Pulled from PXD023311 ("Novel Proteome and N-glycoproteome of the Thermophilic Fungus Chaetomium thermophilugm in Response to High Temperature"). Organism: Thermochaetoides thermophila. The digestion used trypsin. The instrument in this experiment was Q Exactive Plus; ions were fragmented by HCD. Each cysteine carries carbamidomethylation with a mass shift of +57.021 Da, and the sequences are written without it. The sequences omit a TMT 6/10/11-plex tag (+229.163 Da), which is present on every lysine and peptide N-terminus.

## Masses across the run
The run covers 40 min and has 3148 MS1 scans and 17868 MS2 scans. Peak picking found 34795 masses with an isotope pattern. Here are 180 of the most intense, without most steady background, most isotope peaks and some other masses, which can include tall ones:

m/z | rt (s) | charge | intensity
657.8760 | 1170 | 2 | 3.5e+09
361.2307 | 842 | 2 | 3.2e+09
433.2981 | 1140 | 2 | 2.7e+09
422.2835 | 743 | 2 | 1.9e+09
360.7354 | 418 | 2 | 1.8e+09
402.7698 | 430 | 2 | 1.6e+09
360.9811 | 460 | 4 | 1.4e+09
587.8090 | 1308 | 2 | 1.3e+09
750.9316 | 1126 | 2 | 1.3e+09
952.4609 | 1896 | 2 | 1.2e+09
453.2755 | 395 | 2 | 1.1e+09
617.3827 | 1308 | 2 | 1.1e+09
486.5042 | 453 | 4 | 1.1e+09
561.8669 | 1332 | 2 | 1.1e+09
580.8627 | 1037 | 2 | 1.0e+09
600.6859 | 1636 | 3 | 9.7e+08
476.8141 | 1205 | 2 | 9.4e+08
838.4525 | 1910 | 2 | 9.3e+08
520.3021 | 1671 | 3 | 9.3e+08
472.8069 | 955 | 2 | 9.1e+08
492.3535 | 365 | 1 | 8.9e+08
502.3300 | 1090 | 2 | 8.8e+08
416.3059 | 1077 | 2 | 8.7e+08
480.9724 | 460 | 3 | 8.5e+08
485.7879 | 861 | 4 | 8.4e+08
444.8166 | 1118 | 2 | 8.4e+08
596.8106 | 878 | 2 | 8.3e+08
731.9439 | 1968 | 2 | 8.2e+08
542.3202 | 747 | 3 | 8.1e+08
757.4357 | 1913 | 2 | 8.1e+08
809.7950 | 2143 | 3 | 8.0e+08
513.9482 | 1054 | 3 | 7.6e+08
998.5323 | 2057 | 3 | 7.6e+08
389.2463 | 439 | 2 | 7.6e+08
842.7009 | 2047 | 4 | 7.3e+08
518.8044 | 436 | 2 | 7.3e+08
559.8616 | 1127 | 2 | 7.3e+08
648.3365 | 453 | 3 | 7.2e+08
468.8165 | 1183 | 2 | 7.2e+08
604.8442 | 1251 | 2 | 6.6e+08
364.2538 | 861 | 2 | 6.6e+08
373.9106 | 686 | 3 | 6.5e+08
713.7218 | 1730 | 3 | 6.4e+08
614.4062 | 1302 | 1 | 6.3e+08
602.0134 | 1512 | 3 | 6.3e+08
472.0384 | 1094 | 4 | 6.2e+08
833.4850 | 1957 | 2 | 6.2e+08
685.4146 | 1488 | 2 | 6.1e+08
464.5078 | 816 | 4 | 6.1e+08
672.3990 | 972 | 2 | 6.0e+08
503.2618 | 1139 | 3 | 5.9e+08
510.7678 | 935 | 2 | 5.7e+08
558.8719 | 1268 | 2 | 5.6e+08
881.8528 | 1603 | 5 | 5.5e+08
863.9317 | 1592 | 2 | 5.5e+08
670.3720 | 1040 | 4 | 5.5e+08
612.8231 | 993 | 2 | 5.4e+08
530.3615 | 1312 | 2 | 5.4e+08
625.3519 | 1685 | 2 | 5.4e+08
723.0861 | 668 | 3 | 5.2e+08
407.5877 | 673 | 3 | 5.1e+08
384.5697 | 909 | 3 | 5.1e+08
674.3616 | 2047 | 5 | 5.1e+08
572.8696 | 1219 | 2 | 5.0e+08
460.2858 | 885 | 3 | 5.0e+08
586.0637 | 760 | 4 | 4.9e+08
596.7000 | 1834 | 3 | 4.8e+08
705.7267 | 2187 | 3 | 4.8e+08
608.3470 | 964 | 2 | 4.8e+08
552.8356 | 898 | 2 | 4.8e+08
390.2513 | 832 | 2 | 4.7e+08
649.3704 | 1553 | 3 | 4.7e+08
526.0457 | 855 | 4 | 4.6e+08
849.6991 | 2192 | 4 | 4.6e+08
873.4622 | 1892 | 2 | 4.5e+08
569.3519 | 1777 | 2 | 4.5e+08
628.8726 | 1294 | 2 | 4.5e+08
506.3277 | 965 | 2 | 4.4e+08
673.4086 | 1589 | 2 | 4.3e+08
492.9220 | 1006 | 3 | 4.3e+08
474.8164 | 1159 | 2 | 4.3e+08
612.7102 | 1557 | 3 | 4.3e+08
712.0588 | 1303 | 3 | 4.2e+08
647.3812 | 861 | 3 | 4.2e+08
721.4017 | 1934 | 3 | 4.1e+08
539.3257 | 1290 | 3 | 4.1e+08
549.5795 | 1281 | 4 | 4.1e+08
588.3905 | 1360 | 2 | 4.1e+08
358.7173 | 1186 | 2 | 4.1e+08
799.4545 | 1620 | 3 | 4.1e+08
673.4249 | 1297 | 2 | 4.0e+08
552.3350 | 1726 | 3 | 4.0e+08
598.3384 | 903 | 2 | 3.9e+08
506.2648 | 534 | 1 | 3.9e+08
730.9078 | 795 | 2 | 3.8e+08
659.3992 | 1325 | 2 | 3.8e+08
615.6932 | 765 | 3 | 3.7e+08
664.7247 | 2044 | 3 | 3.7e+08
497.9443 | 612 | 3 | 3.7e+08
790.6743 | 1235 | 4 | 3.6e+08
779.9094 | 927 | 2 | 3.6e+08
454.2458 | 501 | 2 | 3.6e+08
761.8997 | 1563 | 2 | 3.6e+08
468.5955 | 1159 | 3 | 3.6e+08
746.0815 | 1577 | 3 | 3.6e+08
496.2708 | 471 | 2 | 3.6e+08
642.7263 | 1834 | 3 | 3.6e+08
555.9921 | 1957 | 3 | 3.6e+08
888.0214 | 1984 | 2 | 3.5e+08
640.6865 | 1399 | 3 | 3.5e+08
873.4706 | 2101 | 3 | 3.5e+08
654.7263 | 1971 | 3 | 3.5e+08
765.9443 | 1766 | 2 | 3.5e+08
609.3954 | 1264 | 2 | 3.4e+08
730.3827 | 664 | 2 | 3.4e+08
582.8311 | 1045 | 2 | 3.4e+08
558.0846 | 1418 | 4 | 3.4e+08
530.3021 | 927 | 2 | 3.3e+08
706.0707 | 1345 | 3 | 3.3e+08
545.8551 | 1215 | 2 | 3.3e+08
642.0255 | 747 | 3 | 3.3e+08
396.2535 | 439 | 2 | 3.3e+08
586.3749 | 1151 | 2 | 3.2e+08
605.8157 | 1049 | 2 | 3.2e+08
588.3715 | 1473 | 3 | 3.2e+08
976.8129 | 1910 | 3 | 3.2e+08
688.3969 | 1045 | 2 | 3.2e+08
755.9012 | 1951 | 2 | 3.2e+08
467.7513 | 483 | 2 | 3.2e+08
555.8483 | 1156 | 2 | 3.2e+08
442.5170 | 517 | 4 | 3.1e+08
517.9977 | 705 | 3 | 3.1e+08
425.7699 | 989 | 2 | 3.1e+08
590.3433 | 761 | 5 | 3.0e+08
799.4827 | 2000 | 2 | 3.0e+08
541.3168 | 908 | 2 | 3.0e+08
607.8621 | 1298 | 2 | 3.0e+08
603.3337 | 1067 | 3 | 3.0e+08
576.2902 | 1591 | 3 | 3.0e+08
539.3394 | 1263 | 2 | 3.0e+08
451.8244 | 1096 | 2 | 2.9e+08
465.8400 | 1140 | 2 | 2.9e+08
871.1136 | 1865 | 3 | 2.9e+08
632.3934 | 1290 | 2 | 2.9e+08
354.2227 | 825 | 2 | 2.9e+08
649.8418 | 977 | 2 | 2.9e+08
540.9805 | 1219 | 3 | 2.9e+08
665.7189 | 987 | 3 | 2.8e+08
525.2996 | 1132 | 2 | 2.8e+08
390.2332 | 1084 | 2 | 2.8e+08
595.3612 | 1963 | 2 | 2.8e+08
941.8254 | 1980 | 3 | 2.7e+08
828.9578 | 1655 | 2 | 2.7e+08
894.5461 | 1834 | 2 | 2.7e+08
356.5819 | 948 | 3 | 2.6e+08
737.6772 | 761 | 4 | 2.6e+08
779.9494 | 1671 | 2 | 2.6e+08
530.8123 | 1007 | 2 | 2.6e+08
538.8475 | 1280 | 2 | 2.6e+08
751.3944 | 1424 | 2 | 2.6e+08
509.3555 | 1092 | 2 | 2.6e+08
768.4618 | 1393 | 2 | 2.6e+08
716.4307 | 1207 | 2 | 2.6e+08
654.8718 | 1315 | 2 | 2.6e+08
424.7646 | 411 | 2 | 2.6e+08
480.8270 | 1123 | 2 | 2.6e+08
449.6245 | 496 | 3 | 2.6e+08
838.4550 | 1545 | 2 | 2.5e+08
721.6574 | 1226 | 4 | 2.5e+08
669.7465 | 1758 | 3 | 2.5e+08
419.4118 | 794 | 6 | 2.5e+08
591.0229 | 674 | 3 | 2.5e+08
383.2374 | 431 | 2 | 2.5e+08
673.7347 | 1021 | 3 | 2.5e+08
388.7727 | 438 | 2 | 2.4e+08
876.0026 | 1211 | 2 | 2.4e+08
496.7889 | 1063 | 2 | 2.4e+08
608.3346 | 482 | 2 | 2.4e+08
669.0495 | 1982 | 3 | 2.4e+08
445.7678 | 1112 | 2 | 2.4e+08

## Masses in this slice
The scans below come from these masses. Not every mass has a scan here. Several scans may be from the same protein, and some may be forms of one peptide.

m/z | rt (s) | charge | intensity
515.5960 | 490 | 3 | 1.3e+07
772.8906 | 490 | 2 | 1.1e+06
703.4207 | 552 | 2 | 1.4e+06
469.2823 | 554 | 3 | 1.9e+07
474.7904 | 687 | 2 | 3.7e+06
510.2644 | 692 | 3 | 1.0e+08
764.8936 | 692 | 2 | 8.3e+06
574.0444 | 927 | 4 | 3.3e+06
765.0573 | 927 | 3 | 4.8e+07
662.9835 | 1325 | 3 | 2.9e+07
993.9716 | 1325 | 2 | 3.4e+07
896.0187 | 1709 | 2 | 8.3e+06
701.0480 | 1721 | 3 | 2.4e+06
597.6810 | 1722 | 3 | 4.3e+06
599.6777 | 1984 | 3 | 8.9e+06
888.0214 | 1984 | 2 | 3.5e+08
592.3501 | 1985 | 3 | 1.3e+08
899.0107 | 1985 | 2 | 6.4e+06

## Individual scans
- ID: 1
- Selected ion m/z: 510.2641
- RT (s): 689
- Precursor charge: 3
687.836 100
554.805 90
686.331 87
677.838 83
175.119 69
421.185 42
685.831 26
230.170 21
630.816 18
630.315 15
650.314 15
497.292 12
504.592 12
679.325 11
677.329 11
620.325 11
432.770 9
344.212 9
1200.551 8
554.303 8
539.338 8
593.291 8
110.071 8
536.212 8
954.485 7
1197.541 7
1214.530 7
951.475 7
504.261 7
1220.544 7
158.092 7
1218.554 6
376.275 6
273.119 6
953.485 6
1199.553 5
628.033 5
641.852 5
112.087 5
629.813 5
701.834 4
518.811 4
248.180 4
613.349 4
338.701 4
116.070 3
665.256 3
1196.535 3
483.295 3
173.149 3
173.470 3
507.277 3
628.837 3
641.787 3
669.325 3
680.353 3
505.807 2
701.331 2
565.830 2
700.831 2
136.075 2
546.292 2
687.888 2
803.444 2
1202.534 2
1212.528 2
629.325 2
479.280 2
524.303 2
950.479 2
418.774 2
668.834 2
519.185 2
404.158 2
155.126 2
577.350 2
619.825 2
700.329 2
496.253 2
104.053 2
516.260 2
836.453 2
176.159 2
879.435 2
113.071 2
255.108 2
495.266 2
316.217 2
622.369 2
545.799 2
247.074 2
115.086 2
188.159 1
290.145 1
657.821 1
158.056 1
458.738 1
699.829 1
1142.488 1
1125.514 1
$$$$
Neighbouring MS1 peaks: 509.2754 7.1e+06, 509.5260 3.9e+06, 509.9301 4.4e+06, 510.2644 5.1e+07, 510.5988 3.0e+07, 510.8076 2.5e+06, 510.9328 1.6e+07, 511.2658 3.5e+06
Annotation:
175.119 y1
290.145 y2
421.185 y3
536.212 y4
665.256 y5
593.291 y7^2
344.212 b1
507.277 b2
432.770 b3^2
497.292 b4^2
554.805 b5^2
620.325 b6^2
677.838 b7^2
158.092 y1-NH3
273.119 y2-NH3
404.158 y3-NH3
519.185 y4-NH3
545.799 b5-H2O^2
546.292 b5-NH3^2
668.834 b7-H2O^2
669.325 b7-NH3^2
316.217 a1
479.280 a2
504.261 precursor-H2O^3
504.592 precursor-NH3^3
247.074 internal DM
104.053 imm M
112.087 imm R-NH3
136.075 imm Y
230.170 tag ion
What it could be:
- NYKEDMDR, probability 0.99

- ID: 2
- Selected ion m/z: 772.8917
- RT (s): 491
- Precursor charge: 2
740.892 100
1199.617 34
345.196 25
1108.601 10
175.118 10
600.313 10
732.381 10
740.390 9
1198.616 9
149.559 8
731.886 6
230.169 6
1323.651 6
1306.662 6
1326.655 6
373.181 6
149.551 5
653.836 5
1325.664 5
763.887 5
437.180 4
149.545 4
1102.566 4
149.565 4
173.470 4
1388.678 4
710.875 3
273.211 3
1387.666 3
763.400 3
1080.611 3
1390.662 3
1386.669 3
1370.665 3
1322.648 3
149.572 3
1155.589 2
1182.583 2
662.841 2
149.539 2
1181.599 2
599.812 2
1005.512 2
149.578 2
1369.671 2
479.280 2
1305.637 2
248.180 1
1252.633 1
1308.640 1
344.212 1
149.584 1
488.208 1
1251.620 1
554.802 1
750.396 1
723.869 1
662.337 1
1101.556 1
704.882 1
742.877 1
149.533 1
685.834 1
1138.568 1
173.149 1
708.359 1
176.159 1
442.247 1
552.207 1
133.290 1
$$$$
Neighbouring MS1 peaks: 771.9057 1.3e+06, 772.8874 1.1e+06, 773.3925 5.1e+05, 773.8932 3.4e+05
Compared with scan 1, the neutral mass is about 16.00 Da heavier. Shared peaks include scan 1's b1, b5^2 and y1. Shifted by that mass, divided by the ion's charge: that scan's b7^2 to 685.834, y3 to 437.180, y4 to 552.207.
Annotation:
175.118 y1
437.180 y3
552.207 y4
344.212 b1
1108.601 b5
554.802 b5^2
1370.665 b7
685.834 b7^2
373.181 y3-CH4SO
488.208 y4-CH4SO
1306.662 b7-CH4SO
479.280 a2
1080.611 a5
740.892 precursor-CH4SO^2
763.887 precursor-H2O^2
230.169 tag ion
What it could be:
- NYKEDM(ox)DR, probability 0.90

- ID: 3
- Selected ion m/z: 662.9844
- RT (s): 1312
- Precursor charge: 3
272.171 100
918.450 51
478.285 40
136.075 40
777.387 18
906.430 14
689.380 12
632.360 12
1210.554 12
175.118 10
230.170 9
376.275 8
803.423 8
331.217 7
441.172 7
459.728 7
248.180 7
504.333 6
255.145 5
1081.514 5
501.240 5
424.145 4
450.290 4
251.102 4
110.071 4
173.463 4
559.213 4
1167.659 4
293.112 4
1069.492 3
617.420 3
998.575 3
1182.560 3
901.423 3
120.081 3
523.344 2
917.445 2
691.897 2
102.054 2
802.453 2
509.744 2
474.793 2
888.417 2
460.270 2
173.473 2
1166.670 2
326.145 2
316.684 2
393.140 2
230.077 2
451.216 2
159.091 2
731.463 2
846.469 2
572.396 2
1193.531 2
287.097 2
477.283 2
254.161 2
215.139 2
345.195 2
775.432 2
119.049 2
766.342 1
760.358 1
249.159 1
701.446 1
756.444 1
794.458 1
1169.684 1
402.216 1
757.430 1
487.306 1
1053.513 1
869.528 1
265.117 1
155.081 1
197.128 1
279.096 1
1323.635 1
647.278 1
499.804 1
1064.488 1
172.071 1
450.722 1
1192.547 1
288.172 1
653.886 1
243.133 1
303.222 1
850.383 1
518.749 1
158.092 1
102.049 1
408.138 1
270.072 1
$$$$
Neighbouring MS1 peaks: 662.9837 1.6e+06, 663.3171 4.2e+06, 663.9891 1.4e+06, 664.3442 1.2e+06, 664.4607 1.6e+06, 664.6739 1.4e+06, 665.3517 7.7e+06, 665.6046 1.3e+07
Annotation:
175.118 y1
272.171 y2
501.240 y4
777.387 y6
906.430 y7
1069.492 y8
331.217 b1
478.285 b2
632.360 b4
689.380 b5
803.423 b6
918.450 b7
1081.514 b8
1210.554 b9
1323.635 b10
158.092 y1-NH3
254.161 y2-H2O
255.145 y2-NH3
647.278 y5-NH3
760.358 y6-NH3
888.417 y7-H2O
460.270 b2-H2O
901.423 b7-NH3
1064.488 b8-NH3
1192.547 b9-H2O
1193.531 b9-NH3
303.222 a1
450.290 a2
775.432 a6
1053.513 a8
1182.560 a9
155.081 internal PG
172.071 internal GN
215.139 internal EI-CO
230.077 internal ND
243.133 internal EI
251.102 internal DY-CO
265.117 internal YE-CO
279.096 internal DY
287.097 internal GND
293.112 internal YE
326.145 internal PGGN
393.140 internal NDY
408.138 internal DYE
441.172 internal PGGND
102.054 imm E
120.081 imm F
136.075 imm Y
230.170 tag ion
What it could be:
- TFPGGNDYEIYNDPR, probability 0.99

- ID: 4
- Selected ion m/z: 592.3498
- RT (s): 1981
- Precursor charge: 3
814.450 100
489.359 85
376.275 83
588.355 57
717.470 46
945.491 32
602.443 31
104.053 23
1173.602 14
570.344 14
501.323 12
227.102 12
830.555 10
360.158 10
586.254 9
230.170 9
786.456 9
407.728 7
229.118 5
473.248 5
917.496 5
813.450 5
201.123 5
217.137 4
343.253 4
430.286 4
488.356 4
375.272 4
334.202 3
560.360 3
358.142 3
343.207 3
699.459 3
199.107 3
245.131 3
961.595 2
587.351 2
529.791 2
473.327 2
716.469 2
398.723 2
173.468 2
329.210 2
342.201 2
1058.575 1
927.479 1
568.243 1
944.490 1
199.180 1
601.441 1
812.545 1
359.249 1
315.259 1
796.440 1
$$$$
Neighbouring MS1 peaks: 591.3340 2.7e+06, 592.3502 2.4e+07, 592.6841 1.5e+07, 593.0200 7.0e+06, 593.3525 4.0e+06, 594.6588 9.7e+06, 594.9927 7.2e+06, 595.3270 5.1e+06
Annotation:
376.275 y1
489.359 y2
602.443 y3
717.470 y4
830.555 y5
961.595 y6
343.253 b1
430.286 b2
501.323 b3
588.355 b4
814.450 b6
945.491 b7
1058.575 b8
1173.602 b9
359.249 y1-NH3
699.459 y4-H2O
812.545 y5-H2O
570.344 b4-H2O
796.440 b6-H2O
927.479 b7-H2O
315.259 a1
473.327 a3
560.360 a4
786.456 a6
917.496 a7
199.107 internal PE-CO
201.123 internal LD-CO
217.137 internal ML-CO
227.102 internal PE
229.118 internal LD
245.131 internal ML
342.201 internal LDL
358.142 internal PEM
360.158 internal MLD
586.254 internal PEMLD
104.053 imm M
230.170 tag ion
What it could be:
- LSASPEMLDLLK, probability 0.99

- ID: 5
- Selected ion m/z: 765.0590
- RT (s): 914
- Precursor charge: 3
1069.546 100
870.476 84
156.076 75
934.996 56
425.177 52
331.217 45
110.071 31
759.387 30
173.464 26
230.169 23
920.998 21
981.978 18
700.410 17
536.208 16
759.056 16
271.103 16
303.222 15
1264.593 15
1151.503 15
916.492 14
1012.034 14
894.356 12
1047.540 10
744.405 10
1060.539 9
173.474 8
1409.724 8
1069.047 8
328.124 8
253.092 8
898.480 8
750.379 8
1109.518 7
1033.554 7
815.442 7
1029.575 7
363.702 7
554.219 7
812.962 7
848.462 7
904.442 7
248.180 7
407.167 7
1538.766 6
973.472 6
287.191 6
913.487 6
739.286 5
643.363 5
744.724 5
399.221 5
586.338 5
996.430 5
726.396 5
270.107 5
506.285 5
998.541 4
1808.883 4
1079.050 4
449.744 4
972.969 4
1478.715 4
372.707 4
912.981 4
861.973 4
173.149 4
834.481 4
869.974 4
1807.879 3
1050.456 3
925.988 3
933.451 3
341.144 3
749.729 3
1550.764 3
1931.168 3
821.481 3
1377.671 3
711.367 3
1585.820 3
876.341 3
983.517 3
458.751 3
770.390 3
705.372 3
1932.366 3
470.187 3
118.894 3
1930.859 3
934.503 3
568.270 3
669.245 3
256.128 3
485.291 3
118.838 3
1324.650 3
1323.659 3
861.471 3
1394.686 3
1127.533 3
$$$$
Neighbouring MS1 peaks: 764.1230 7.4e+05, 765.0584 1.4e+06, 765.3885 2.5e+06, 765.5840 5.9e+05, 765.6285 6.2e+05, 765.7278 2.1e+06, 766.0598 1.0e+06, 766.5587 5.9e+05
Annotation:
156.076 y1
271.103 y2
328.124 y3
425.177 y4
554.219 y5
669.245 y6
894.356 y8
1050.456 y9
1151.503 y10
1264.593 y11
1377.671 y12
1478.715 y13
1808.883 y17
933.451 y18^2
981.978 y19^2
331.217 b1
485.291 b3
586.338 b4
643.363 b5
744.405 b6
815.442 b7
916.492 b8
1029.575 b9
700.410 b12^2
812.962 b14^2
870.476 b15^2
934.996 b16^2
983.517 b17^2
1012.034 b18^2
1069.546 b19^2
253.092 y2-H2O
407.167 y4-H2O
536.208 y5-H2O
876.341 y8-H2O
972.969 y19-H2O^2
973.472 y19-NH3^2
726.396 b6-H2O
898.480 b8-H2O
861.471 b15-H2O^2
925.988 b16-H2O^2
1060.539 b19-H2O^2
303.222 a1
759.056 precursor-H2O^3
759.387 precursor-NH3^3
256.128 internal PGT
270.107 internal PGD
341.144 internal PQD
470.187 internal PQDE
110.071 imm H
230.169 tag ion
861.973 b15-H2O^2 M+1
What it could be:
- TPGTGTATILTRPQDEPGDH, probability 0.99

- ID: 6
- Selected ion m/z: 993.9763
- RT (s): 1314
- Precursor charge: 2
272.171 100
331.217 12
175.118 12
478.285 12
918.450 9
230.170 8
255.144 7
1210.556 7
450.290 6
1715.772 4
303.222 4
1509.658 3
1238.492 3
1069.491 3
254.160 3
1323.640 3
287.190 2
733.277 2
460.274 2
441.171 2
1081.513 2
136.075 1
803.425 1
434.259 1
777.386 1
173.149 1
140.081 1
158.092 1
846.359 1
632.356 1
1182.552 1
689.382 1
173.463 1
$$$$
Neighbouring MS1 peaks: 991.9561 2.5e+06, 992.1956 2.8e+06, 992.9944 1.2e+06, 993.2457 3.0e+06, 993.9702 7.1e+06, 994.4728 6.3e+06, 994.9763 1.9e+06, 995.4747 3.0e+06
The same neutral mass as scan 3, at another charge and at about the same time. The peaks in common include scan 3's b7, b8, b9, b10, y1, y2, y6 and y8.
Annotation:
175.118 y1
272.171 y2
777.386 y6
1069.491 y8
1509.658 y13
331.217 b1
478.285 b2
632.356 b4
689.382 b5
803.425 b6
918.450 b7
1081.513 b8
1210.556 b9
1323.640 b10
1715.772 b13
158.092 y1-NH3
254.160 y2-H2O
255.144 y2-NH3
460.274 b2-H2O
303.222 a1
450.290 a2
441.171 internal PGGND
136.075 imm Y
230.170 tag ion
What it could be:
- TFPGGNDYEIYNDPR, probability 0.99

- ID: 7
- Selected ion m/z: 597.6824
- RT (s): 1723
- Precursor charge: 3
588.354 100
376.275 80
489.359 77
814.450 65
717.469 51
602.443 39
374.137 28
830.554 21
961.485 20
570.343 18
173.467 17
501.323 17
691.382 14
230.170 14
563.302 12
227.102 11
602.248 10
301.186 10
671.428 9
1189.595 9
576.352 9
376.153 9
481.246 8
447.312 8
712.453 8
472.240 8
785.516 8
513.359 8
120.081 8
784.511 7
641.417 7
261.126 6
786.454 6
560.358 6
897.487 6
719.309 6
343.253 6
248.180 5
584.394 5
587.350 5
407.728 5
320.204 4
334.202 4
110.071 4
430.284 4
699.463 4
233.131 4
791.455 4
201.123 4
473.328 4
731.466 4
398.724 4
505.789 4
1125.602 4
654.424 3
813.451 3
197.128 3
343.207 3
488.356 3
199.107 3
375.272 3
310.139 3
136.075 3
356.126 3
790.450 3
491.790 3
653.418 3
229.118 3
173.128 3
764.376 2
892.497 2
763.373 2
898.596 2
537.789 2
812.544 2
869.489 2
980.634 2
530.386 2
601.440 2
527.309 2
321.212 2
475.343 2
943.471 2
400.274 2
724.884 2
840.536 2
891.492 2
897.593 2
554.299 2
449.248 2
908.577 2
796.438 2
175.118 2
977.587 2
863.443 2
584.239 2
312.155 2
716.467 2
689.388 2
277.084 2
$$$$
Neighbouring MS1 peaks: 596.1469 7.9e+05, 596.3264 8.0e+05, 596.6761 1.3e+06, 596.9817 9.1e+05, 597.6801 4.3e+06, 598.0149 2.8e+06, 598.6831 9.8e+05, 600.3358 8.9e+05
Relative to scan 4, this peptide measures about 16.00 Da heavier. Shared peaks include that scan's b3, b4, b6, y1, y2, y3, y4 and y5. Shifted by that mass: that scan's b7 to 961.485, b9 to 1189.595, y6 to 977.587.
Annotation:
376.275 y1
489.359 y2
602.443 y3
717.469 y4
830.554 y5
977.587 y6
343.253 b1
430.284 b2
501.323 b3
588.354 b4
814.450 b6
961.485 b7
1189.595 b9
699.463 y4-H2O
812.544 y5-H2O
570.343 b4-H2O
796.438 b6-H2O
897.487 b7-CH4SO
943.471 b7-H2O
1125.602 b9-CH4SO
473.328 a3
560.358 a4
786.454 a6
199.107 internal PE-CO
201.123 internal LD-CO
227.102 internal PE
229.118 internal LD
233.131 internal M(ox)L-CO
261.126 internal M(ox)L
277.084 internal EM(ox)
356.126 internal PEM(ox)-H2O
374.137 internal PEM(ox)
376.153 internal M(ox)LD
602.248 internal PEM(ox)LD
230.170 tag ion
What it could be:
- LSASPEM(ox)LDLLK, probability 0.99
Looks chimeric with: ALVGTILTVDEAK, 3+, precursor 596.70. Ions: y2 447.312, b3 513.359, y3 576.352, b5 671.428, y4 691.382, b6 784.511, y5 790.450, y6 891.492, b7 897.593

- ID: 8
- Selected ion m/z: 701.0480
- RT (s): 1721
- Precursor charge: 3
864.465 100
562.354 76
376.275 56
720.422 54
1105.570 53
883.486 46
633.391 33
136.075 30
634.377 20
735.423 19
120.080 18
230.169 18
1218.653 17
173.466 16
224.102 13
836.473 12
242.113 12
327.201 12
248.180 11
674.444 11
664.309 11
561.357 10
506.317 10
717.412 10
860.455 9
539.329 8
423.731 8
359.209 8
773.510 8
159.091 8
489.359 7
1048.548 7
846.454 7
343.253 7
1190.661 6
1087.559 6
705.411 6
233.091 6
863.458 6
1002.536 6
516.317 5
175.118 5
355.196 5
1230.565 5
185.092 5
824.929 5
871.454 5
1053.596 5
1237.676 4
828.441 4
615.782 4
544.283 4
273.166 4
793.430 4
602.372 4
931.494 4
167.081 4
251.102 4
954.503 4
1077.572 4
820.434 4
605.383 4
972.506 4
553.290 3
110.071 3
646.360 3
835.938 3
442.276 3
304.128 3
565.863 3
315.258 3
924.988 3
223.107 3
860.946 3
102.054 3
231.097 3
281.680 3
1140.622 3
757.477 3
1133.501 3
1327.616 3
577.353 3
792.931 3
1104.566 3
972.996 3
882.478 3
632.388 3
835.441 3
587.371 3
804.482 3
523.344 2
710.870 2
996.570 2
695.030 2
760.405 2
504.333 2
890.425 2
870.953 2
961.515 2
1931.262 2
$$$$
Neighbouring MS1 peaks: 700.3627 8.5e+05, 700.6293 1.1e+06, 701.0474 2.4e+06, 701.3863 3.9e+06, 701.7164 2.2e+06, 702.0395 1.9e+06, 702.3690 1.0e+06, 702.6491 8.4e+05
Annotation:
376.275 y1
562.354 y2
281.680 y2^2
633.391 y3
720.422 y4
883.486 y5
996.570 y6
1053.596 y7
1140.622 y8
1237.676 y9
343.253 b1
506.317 b2
634.377 b3
735.423 b4
864.465 b5
961.515 b6
1048.548 b7
1105.570 b8
1218.653 b9
273.166 y2-NH3^2
717.412 b4-H2O
846.454 b5-H2O
1087.559 b8-H2O
315.258 a1
836.473 a5
1077.572 a8
1190.661 a9
167.081 internal PS-H2O
185.092 internal PS
223.107 internal YS-CO
224.102 internal PSG-H2O
231.097 internal TE
233.091 internal YS-H2O
242.113 internal PSG
251.102 internal YS
355.196 internal PSGI
102.054 imm E
136.075 imm Y
159.091 imm W
230.169 tag ion
What it could be:
- LYQTEPSGIYSAWK, probability 0.99

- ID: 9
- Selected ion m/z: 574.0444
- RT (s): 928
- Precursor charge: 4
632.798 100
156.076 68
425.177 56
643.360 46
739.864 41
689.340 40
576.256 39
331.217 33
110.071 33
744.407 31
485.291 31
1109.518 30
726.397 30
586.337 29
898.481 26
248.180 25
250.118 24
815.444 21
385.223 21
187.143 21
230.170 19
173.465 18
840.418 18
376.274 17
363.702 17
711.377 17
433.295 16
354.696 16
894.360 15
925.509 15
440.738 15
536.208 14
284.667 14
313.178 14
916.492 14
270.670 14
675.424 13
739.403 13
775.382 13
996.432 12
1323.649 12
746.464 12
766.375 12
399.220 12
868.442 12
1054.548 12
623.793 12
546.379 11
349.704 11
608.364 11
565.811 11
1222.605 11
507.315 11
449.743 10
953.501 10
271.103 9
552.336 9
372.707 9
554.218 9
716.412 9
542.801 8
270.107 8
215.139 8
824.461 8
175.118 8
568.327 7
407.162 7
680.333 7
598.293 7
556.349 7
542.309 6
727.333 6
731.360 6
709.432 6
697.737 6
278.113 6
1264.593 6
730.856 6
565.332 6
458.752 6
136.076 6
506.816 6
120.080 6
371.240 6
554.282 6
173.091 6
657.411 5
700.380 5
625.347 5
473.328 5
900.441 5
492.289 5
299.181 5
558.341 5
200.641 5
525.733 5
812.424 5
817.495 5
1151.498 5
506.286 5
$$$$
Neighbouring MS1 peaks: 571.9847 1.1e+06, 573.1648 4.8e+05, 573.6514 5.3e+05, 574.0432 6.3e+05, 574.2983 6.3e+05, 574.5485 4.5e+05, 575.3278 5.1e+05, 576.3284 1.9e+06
The same neutral mass as scan 5, at another charge and at about the same time. The peaks in common include that scan's b8, y1, y2, y4, y5, y8, y10 and y11.
Annotation:
156.076 y1
271.103 y2
425.177 y4
554.218 y5
894.360 y8
525.733 y9^2
1151.498 y10
576.256 y10^2
1264.593 y11
632.798 y11^2
689.340 y12^2
739.864 y13^2
775.382 y14^2
331.217 b1
485.291 b3
586.337 b4
643.360 b5
744.407 b6
815.444 b7
916.492 b8
407.162 y4-H2O
536.208 y5-H2O
623.793 y11-H2O^2
680.333 y12-H2O^2
730.856 y13-H2O^2
766.375 y14-H2O^2
568.327 b4-H2O
625.347 b5-H2O
726.397 b6-H2O
898.481 b8-H2O
558.341 a4
716.412 a6
173.091 internal TA
187.143 internal TI-CO
215.139 internal TI
270.107 internal PGD
371.240 internal LTR
110.071 imm H
230.170 tag ion
731.360 y13-H2O^2 M+1
What it could be:
- TPGTGTATILTRPQDEPGDH, probability 0.99

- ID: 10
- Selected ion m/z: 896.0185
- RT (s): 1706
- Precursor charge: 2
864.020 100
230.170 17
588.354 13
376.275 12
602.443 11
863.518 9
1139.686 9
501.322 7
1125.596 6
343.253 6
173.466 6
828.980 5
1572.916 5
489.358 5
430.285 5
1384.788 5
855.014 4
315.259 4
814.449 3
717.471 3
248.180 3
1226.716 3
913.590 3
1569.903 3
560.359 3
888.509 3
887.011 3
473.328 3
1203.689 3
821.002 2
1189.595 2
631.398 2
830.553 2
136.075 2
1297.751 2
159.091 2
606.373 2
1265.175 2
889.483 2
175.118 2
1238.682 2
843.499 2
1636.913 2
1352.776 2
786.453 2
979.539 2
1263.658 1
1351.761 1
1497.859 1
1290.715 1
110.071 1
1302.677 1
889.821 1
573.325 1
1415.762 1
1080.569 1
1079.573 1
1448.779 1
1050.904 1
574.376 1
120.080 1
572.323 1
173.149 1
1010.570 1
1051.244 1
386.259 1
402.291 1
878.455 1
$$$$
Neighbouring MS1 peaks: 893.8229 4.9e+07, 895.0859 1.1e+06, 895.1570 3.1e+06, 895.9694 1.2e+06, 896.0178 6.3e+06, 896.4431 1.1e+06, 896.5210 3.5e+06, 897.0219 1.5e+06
Same neutral mass as scan 7, at another charge and at about the same time. The peaks in common include that scan's b4, b6, b9, y1, y2, y3, y4 and y5.
Annotation:
376.275 y1
489.358 y2
602.443 y3
717.471 y4
830.553 y5
1203.689 y8
1290.715 y9
1448.779 y11
343.253 b1
430.285 b2
501.322 b3
588.354 b4
814.449 b6
1189.595 b9
1302.677 b10
1415.762 b11
913.590 y6-CH4SO
1139.686 y8-CH4SO
1226.716 y9-CH4SO
1297.751 y10-CH4SO
1384.788 y11-CH4SO
1010.570 b8-CH4SO
1125.596 b9-CH4SO
1238.682 b10-CH4SO
1351.761 b11-CH4SO
315.259 a1
402.291 a2
473.328 a3
560.359 a4
786.453 a6
864.020 precursor-CH4SO^2
887.011 precursor-H2O^2
230.170 tag ion
1352.776 b11-CH4SO M+1
What it could be:
- LSASPEM(ox)LDLLK, probability 0.99

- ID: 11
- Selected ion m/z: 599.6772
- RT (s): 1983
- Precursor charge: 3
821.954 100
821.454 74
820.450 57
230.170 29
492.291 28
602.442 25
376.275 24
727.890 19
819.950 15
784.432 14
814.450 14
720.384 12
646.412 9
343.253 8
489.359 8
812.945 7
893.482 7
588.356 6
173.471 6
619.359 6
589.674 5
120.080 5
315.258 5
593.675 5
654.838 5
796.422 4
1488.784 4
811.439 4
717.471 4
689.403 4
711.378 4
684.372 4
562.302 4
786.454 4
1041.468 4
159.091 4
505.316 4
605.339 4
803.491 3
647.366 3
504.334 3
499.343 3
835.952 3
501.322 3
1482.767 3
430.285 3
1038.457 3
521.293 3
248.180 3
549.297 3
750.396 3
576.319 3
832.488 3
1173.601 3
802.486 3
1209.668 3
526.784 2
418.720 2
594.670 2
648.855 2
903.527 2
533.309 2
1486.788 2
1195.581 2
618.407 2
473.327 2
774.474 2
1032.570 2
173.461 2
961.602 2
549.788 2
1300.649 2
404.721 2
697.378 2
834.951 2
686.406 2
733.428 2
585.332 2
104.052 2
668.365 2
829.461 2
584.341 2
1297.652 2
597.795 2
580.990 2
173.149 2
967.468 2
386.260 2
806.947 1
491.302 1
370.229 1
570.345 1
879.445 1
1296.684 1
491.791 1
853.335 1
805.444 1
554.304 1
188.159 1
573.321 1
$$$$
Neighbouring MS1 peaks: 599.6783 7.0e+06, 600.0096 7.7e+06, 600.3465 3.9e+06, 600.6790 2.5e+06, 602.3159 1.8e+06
Compared with scan 4, this peptide measures about 21.98 Da heavier. Shared peaks include that scan's b1, b2, b3, b4, b6, y1, y2 and y3. Moved by the same mass: that scan's b9 to 1195.581.
Annotation:
376.275 y1
489.359 y2
602.442 y3
370.229 y4^2
492.291 y6^2
1209.668 y8
605.339 y8^2
648.855 y9^2
684.372 y10^2
727.890 y11^2
343.253 b1
430.285 b2
501.322 b3
588.356 b4
814.450 b6
1195.581 b9
570.345 b4-H2O
315.258 a1
473.327 a3
786.454 a6
593.675 precursor-H2O^3
104.052 imm M
230.170 tag ion
What it could be:
- LSASPEMLDLLK plus a sodium ion in place of a proton (+21.982 Da), site not determined, probability 0.90

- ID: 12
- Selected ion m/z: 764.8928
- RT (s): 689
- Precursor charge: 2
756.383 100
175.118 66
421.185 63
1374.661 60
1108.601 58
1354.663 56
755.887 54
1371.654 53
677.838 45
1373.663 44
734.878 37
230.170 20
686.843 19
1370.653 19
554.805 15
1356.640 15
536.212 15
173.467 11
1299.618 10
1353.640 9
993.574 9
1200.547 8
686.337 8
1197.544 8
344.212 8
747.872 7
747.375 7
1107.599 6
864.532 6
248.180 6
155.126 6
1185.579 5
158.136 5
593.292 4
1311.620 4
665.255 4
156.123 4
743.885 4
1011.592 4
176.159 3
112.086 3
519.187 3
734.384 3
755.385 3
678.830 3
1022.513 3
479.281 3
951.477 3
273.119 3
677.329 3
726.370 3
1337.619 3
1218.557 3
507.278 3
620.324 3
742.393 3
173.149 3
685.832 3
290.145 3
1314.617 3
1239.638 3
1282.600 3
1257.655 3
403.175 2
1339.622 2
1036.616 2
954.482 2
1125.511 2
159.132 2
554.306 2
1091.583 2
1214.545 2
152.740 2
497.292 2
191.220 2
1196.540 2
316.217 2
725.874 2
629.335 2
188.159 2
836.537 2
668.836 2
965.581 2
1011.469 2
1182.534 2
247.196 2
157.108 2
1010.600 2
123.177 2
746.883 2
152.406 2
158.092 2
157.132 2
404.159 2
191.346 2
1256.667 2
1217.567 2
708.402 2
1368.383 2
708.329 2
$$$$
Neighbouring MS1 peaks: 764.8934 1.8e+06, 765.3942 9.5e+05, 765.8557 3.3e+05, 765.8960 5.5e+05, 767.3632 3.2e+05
The same neutral mass as scan 1, at another charge and at about the same time. Recurring here: that scan's b6^2, b7^2, y1, y2, y3, y4, y5 and y7^2.
Annotation:
175.118 y1
290.145 y2
421.185 y3
536.212 y4
665.255 y5
1022.513 y6
1185.579 y7
593.292 y7^2
344.212 b1
507.278 b2
864.532 b3
993.574 b4
497.292 b4^2
1108.601 b5
554.805 b5^2
1239.638 b6
620.324 b6^2
1354.663 b7
677.838 b7^2
157.108 y1-H2O
158.092 y1-NH3
273.119 y2-NH3
403.175 y3-H2O
404.159 y3-NH3
519.187 y4-NH3
1091.583 b5-NH3
668.836 b7-H2O^2
316.217 a1
479.281 a2
836.537 a3
965.581 a4
755.887 precursor-H2O^2
756.383 precursor-NH3^2
112.086 imm R-NH3
230.170 tag ion
What it could be:
- NYKEDMDR, probability 0.99

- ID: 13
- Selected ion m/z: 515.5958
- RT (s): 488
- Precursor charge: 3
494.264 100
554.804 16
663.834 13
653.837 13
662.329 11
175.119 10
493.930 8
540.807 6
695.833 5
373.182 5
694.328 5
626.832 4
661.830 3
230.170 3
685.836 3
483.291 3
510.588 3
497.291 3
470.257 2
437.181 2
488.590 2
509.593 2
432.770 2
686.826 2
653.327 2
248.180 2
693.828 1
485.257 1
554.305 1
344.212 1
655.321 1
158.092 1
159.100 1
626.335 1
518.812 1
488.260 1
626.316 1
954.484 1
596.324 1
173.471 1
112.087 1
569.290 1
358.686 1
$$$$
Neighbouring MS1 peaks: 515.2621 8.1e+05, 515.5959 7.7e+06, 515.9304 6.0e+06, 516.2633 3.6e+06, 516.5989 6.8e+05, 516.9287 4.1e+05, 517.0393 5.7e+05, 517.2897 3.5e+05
The same neutral mass as scan 2, at another charge and at about the same time. Shared peaks include scan 2's b1, b5^2, b7^2, y1 and y3.
Annotation:
175.119 y1
437.181 y3
344.212 b1
432.770 b3^2
497.291 b4^2
554.804 b5^2
685.836 b7^2
158.092 y1-NH3
373.182 y3-CH4SO
494.264 precursor-CH4SO^3
509.593 precursor-H2O^3
112.087 imm R-NH3
230.170 tag ion
What it could be:
- NYKEDM(ox)DR, probability 0.99

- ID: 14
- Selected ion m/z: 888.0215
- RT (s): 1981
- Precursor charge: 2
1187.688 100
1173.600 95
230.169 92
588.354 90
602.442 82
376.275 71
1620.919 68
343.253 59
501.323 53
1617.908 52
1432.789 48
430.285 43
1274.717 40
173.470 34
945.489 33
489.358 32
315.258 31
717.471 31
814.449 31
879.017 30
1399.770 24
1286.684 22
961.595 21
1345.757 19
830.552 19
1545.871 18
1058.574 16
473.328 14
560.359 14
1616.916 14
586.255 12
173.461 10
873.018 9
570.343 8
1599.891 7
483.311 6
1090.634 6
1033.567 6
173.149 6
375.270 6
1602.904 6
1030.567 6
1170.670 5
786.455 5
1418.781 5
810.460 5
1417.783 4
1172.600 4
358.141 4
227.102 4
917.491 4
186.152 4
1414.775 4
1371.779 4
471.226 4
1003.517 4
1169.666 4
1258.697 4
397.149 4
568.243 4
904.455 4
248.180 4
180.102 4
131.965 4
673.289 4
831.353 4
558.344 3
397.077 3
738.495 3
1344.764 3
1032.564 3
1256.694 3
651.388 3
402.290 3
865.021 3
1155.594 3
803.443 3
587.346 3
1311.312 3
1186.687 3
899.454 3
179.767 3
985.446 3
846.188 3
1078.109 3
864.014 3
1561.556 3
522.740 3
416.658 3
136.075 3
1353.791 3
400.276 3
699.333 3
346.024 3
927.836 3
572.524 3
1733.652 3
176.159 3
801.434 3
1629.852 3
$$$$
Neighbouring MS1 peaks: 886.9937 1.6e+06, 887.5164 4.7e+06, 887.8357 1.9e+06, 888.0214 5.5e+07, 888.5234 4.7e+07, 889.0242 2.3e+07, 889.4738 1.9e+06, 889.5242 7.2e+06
The same neutral mass as scan 4, at another charge and at about the same time. Shared peaks include that scan's b8, b9, y1, y2, y3, y4, y5 and y6.
Annotation:
376.275 y1
489.358 y2
602.442 y3
717.471 y4
830.552 y5
961.595 y6
1090.634 y7
1187.688 y8
1274.717 y9
1345.757 y10
1432.789 y11
343.253 b1
430.285 b2
501.323 b3
588.354 b4
814.449 b6
945.489 b7
1058.574 b8
1173.600 b9
1286.684 b10
1399.770 b11
1170.670 y8-NH3
1414.775 y11-H2O
483.311 b3-H2O
570.343 b4-H2O
1155.594 b9-H2O
315.258 a1
402.290 a2
473.328 a3
560.359 a4
786.455 a6
917.491 a7
1258.697 a10
1371.779 a11
879.017 precursor-H2O^2
227.102 internal PE
358.141 internal PEM
471.226 internal PEML
586.255 internal PEMLD
699.333 internal PEMLDL
230.169 tag ion
What it could be:
- LSASPEMLDLLK, probability 0.99

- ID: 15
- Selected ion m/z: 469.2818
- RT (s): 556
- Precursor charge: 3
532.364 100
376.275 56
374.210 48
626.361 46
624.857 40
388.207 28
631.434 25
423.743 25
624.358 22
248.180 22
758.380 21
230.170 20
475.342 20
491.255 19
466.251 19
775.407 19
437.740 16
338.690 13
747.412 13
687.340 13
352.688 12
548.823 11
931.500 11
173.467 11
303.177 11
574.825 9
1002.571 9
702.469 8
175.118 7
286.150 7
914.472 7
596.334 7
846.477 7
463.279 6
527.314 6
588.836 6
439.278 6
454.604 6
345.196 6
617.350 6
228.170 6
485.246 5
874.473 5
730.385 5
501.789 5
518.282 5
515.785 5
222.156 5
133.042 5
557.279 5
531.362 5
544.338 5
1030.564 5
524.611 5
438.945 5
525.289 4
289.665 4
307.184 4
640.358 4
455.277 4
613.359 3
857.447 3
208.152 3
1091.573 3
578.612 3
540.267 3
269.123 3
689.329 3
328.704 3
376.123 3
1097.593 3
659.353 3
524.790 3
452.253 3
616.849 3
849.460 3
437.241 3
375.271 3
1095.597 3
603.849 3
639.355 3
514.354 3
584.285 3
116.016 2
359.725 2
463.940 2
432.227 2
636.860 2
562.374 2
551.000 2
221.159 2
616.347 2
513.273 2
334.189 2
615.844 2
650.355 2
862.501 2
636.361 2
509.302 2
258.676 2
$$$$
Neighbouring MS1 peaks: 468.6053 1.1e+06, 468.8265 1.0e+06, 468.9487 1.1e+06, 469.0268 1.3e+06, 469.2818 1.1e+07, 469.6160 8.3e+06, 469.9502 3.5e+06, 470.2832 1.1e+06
Annotation:
376.275 y1
475.342 y2
532.364 y3
631.434 y4
702.469 y5
862.501 y6
544.338 b3
352.688 b4^2
775.407 b5
388.207 b5^2
874.473 b6
437.740 b6^2
931.500 b7
466.251 b7^2
1030.564 b8
515.785 b8^2
514.354 y3-H2O
527.314 b3-NH3
687.340 b4-NH3
758.380 b5-NH3
857.447 b6-NH3
914.472 b7-NH3
747.412 a5
846.477 a6
1002.571 a8
463.279 precursor-H2O^3
133.042 imm C(cam)
230.170 tag ion
What it could be:
- RGTCAVGVK, probability 0.99

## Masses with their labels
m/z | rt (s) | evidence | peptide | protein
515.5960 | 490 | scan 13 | NYKEDM(ox)DR | Proteasome subunit alpha type (G0SHF6)
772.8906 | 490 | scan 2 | NYKEDM(ox)DR | Proteasome subunit alpha type (G0SHF6)
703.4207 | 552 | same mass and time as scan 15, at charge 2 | RGTCAVGVK | Proteasome subunit alpha type (G0SHF6)
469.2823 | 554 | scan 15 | RGTCAVGVK | Proteasome subunit alpha type (G0SHF6)
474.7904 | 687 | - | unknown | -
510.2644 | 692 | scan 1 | NYKEDMDR | Proteasome subunit alpha type (G0SHF6)
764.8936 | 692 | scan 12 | NYKEDMDR | Proteasome subunit alpha type (G0SHF6)
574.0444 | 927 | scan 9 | TPGTGTATILTRPQDEPGDH | Proteasome subunit alpha type (G0SHF6)
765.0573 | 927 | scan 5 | TPGTGTATILTRPQDEPGDH | Proteasome subunit alpha type (G0SHF6)
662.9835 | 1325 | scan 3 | TFPGGNDYEIYNDPR | Phosphomannomutase (G0SBJ8)
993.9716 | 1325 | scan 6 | TFPGGNDYEIYNDPR | Phosphomannomutase (G0SBJ8)
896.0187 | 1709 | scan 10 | LSASPEM(ox)LDLLK | Phosphomannomutase (G0SBJ8)
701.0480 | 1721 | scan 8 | LYQTEPSGIYSAWK | Proteasome subunit alpha type (G0SHF6)
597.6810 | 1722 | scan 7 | LSASPEM(ox)LDLLK | Phosphomannomutase (G0SBJ8)
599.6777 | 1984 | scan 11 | LSASPEMLDLLK plus a sodium ion in place of a proton (+21.982 Da), site not determined | Phosphomannomutase (G0SBJ8)
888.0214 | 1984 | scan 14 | LSASPEMLDLLK | Phosphomannomutase (G0SBJ8)
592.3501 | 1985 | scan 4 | LSASPEMLDLLK | Phosphomannomutase (G0SBJ8)
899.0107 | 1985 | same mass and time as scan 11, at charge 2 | LSASPEMLDLLK and a sodium ion in place of a proton (+21.982 Da), position not fixed by the fragments | Phosphomannomutase (G0SBJ8)

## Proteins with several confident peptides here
- Scans 1, 2, 5, 8, 9, 12, 13 and 15: 4 peptides of Proteasome subunit alpha type (CTHT_0069850, G0SHF6, Chaetomium thermophilum). These scans cover residues 30-38, 148-161, 179-186 and 250-269 of its 269 residues.
- Scans 3, 4, 6, 7, 10, 11 and 14: 2 peptides of Phosphomannomutase (CTHT_0053830, G0SBJ8, Chaetomium thermophilum). These scans cover residues 31-42 and 230-244 of its 266 residues.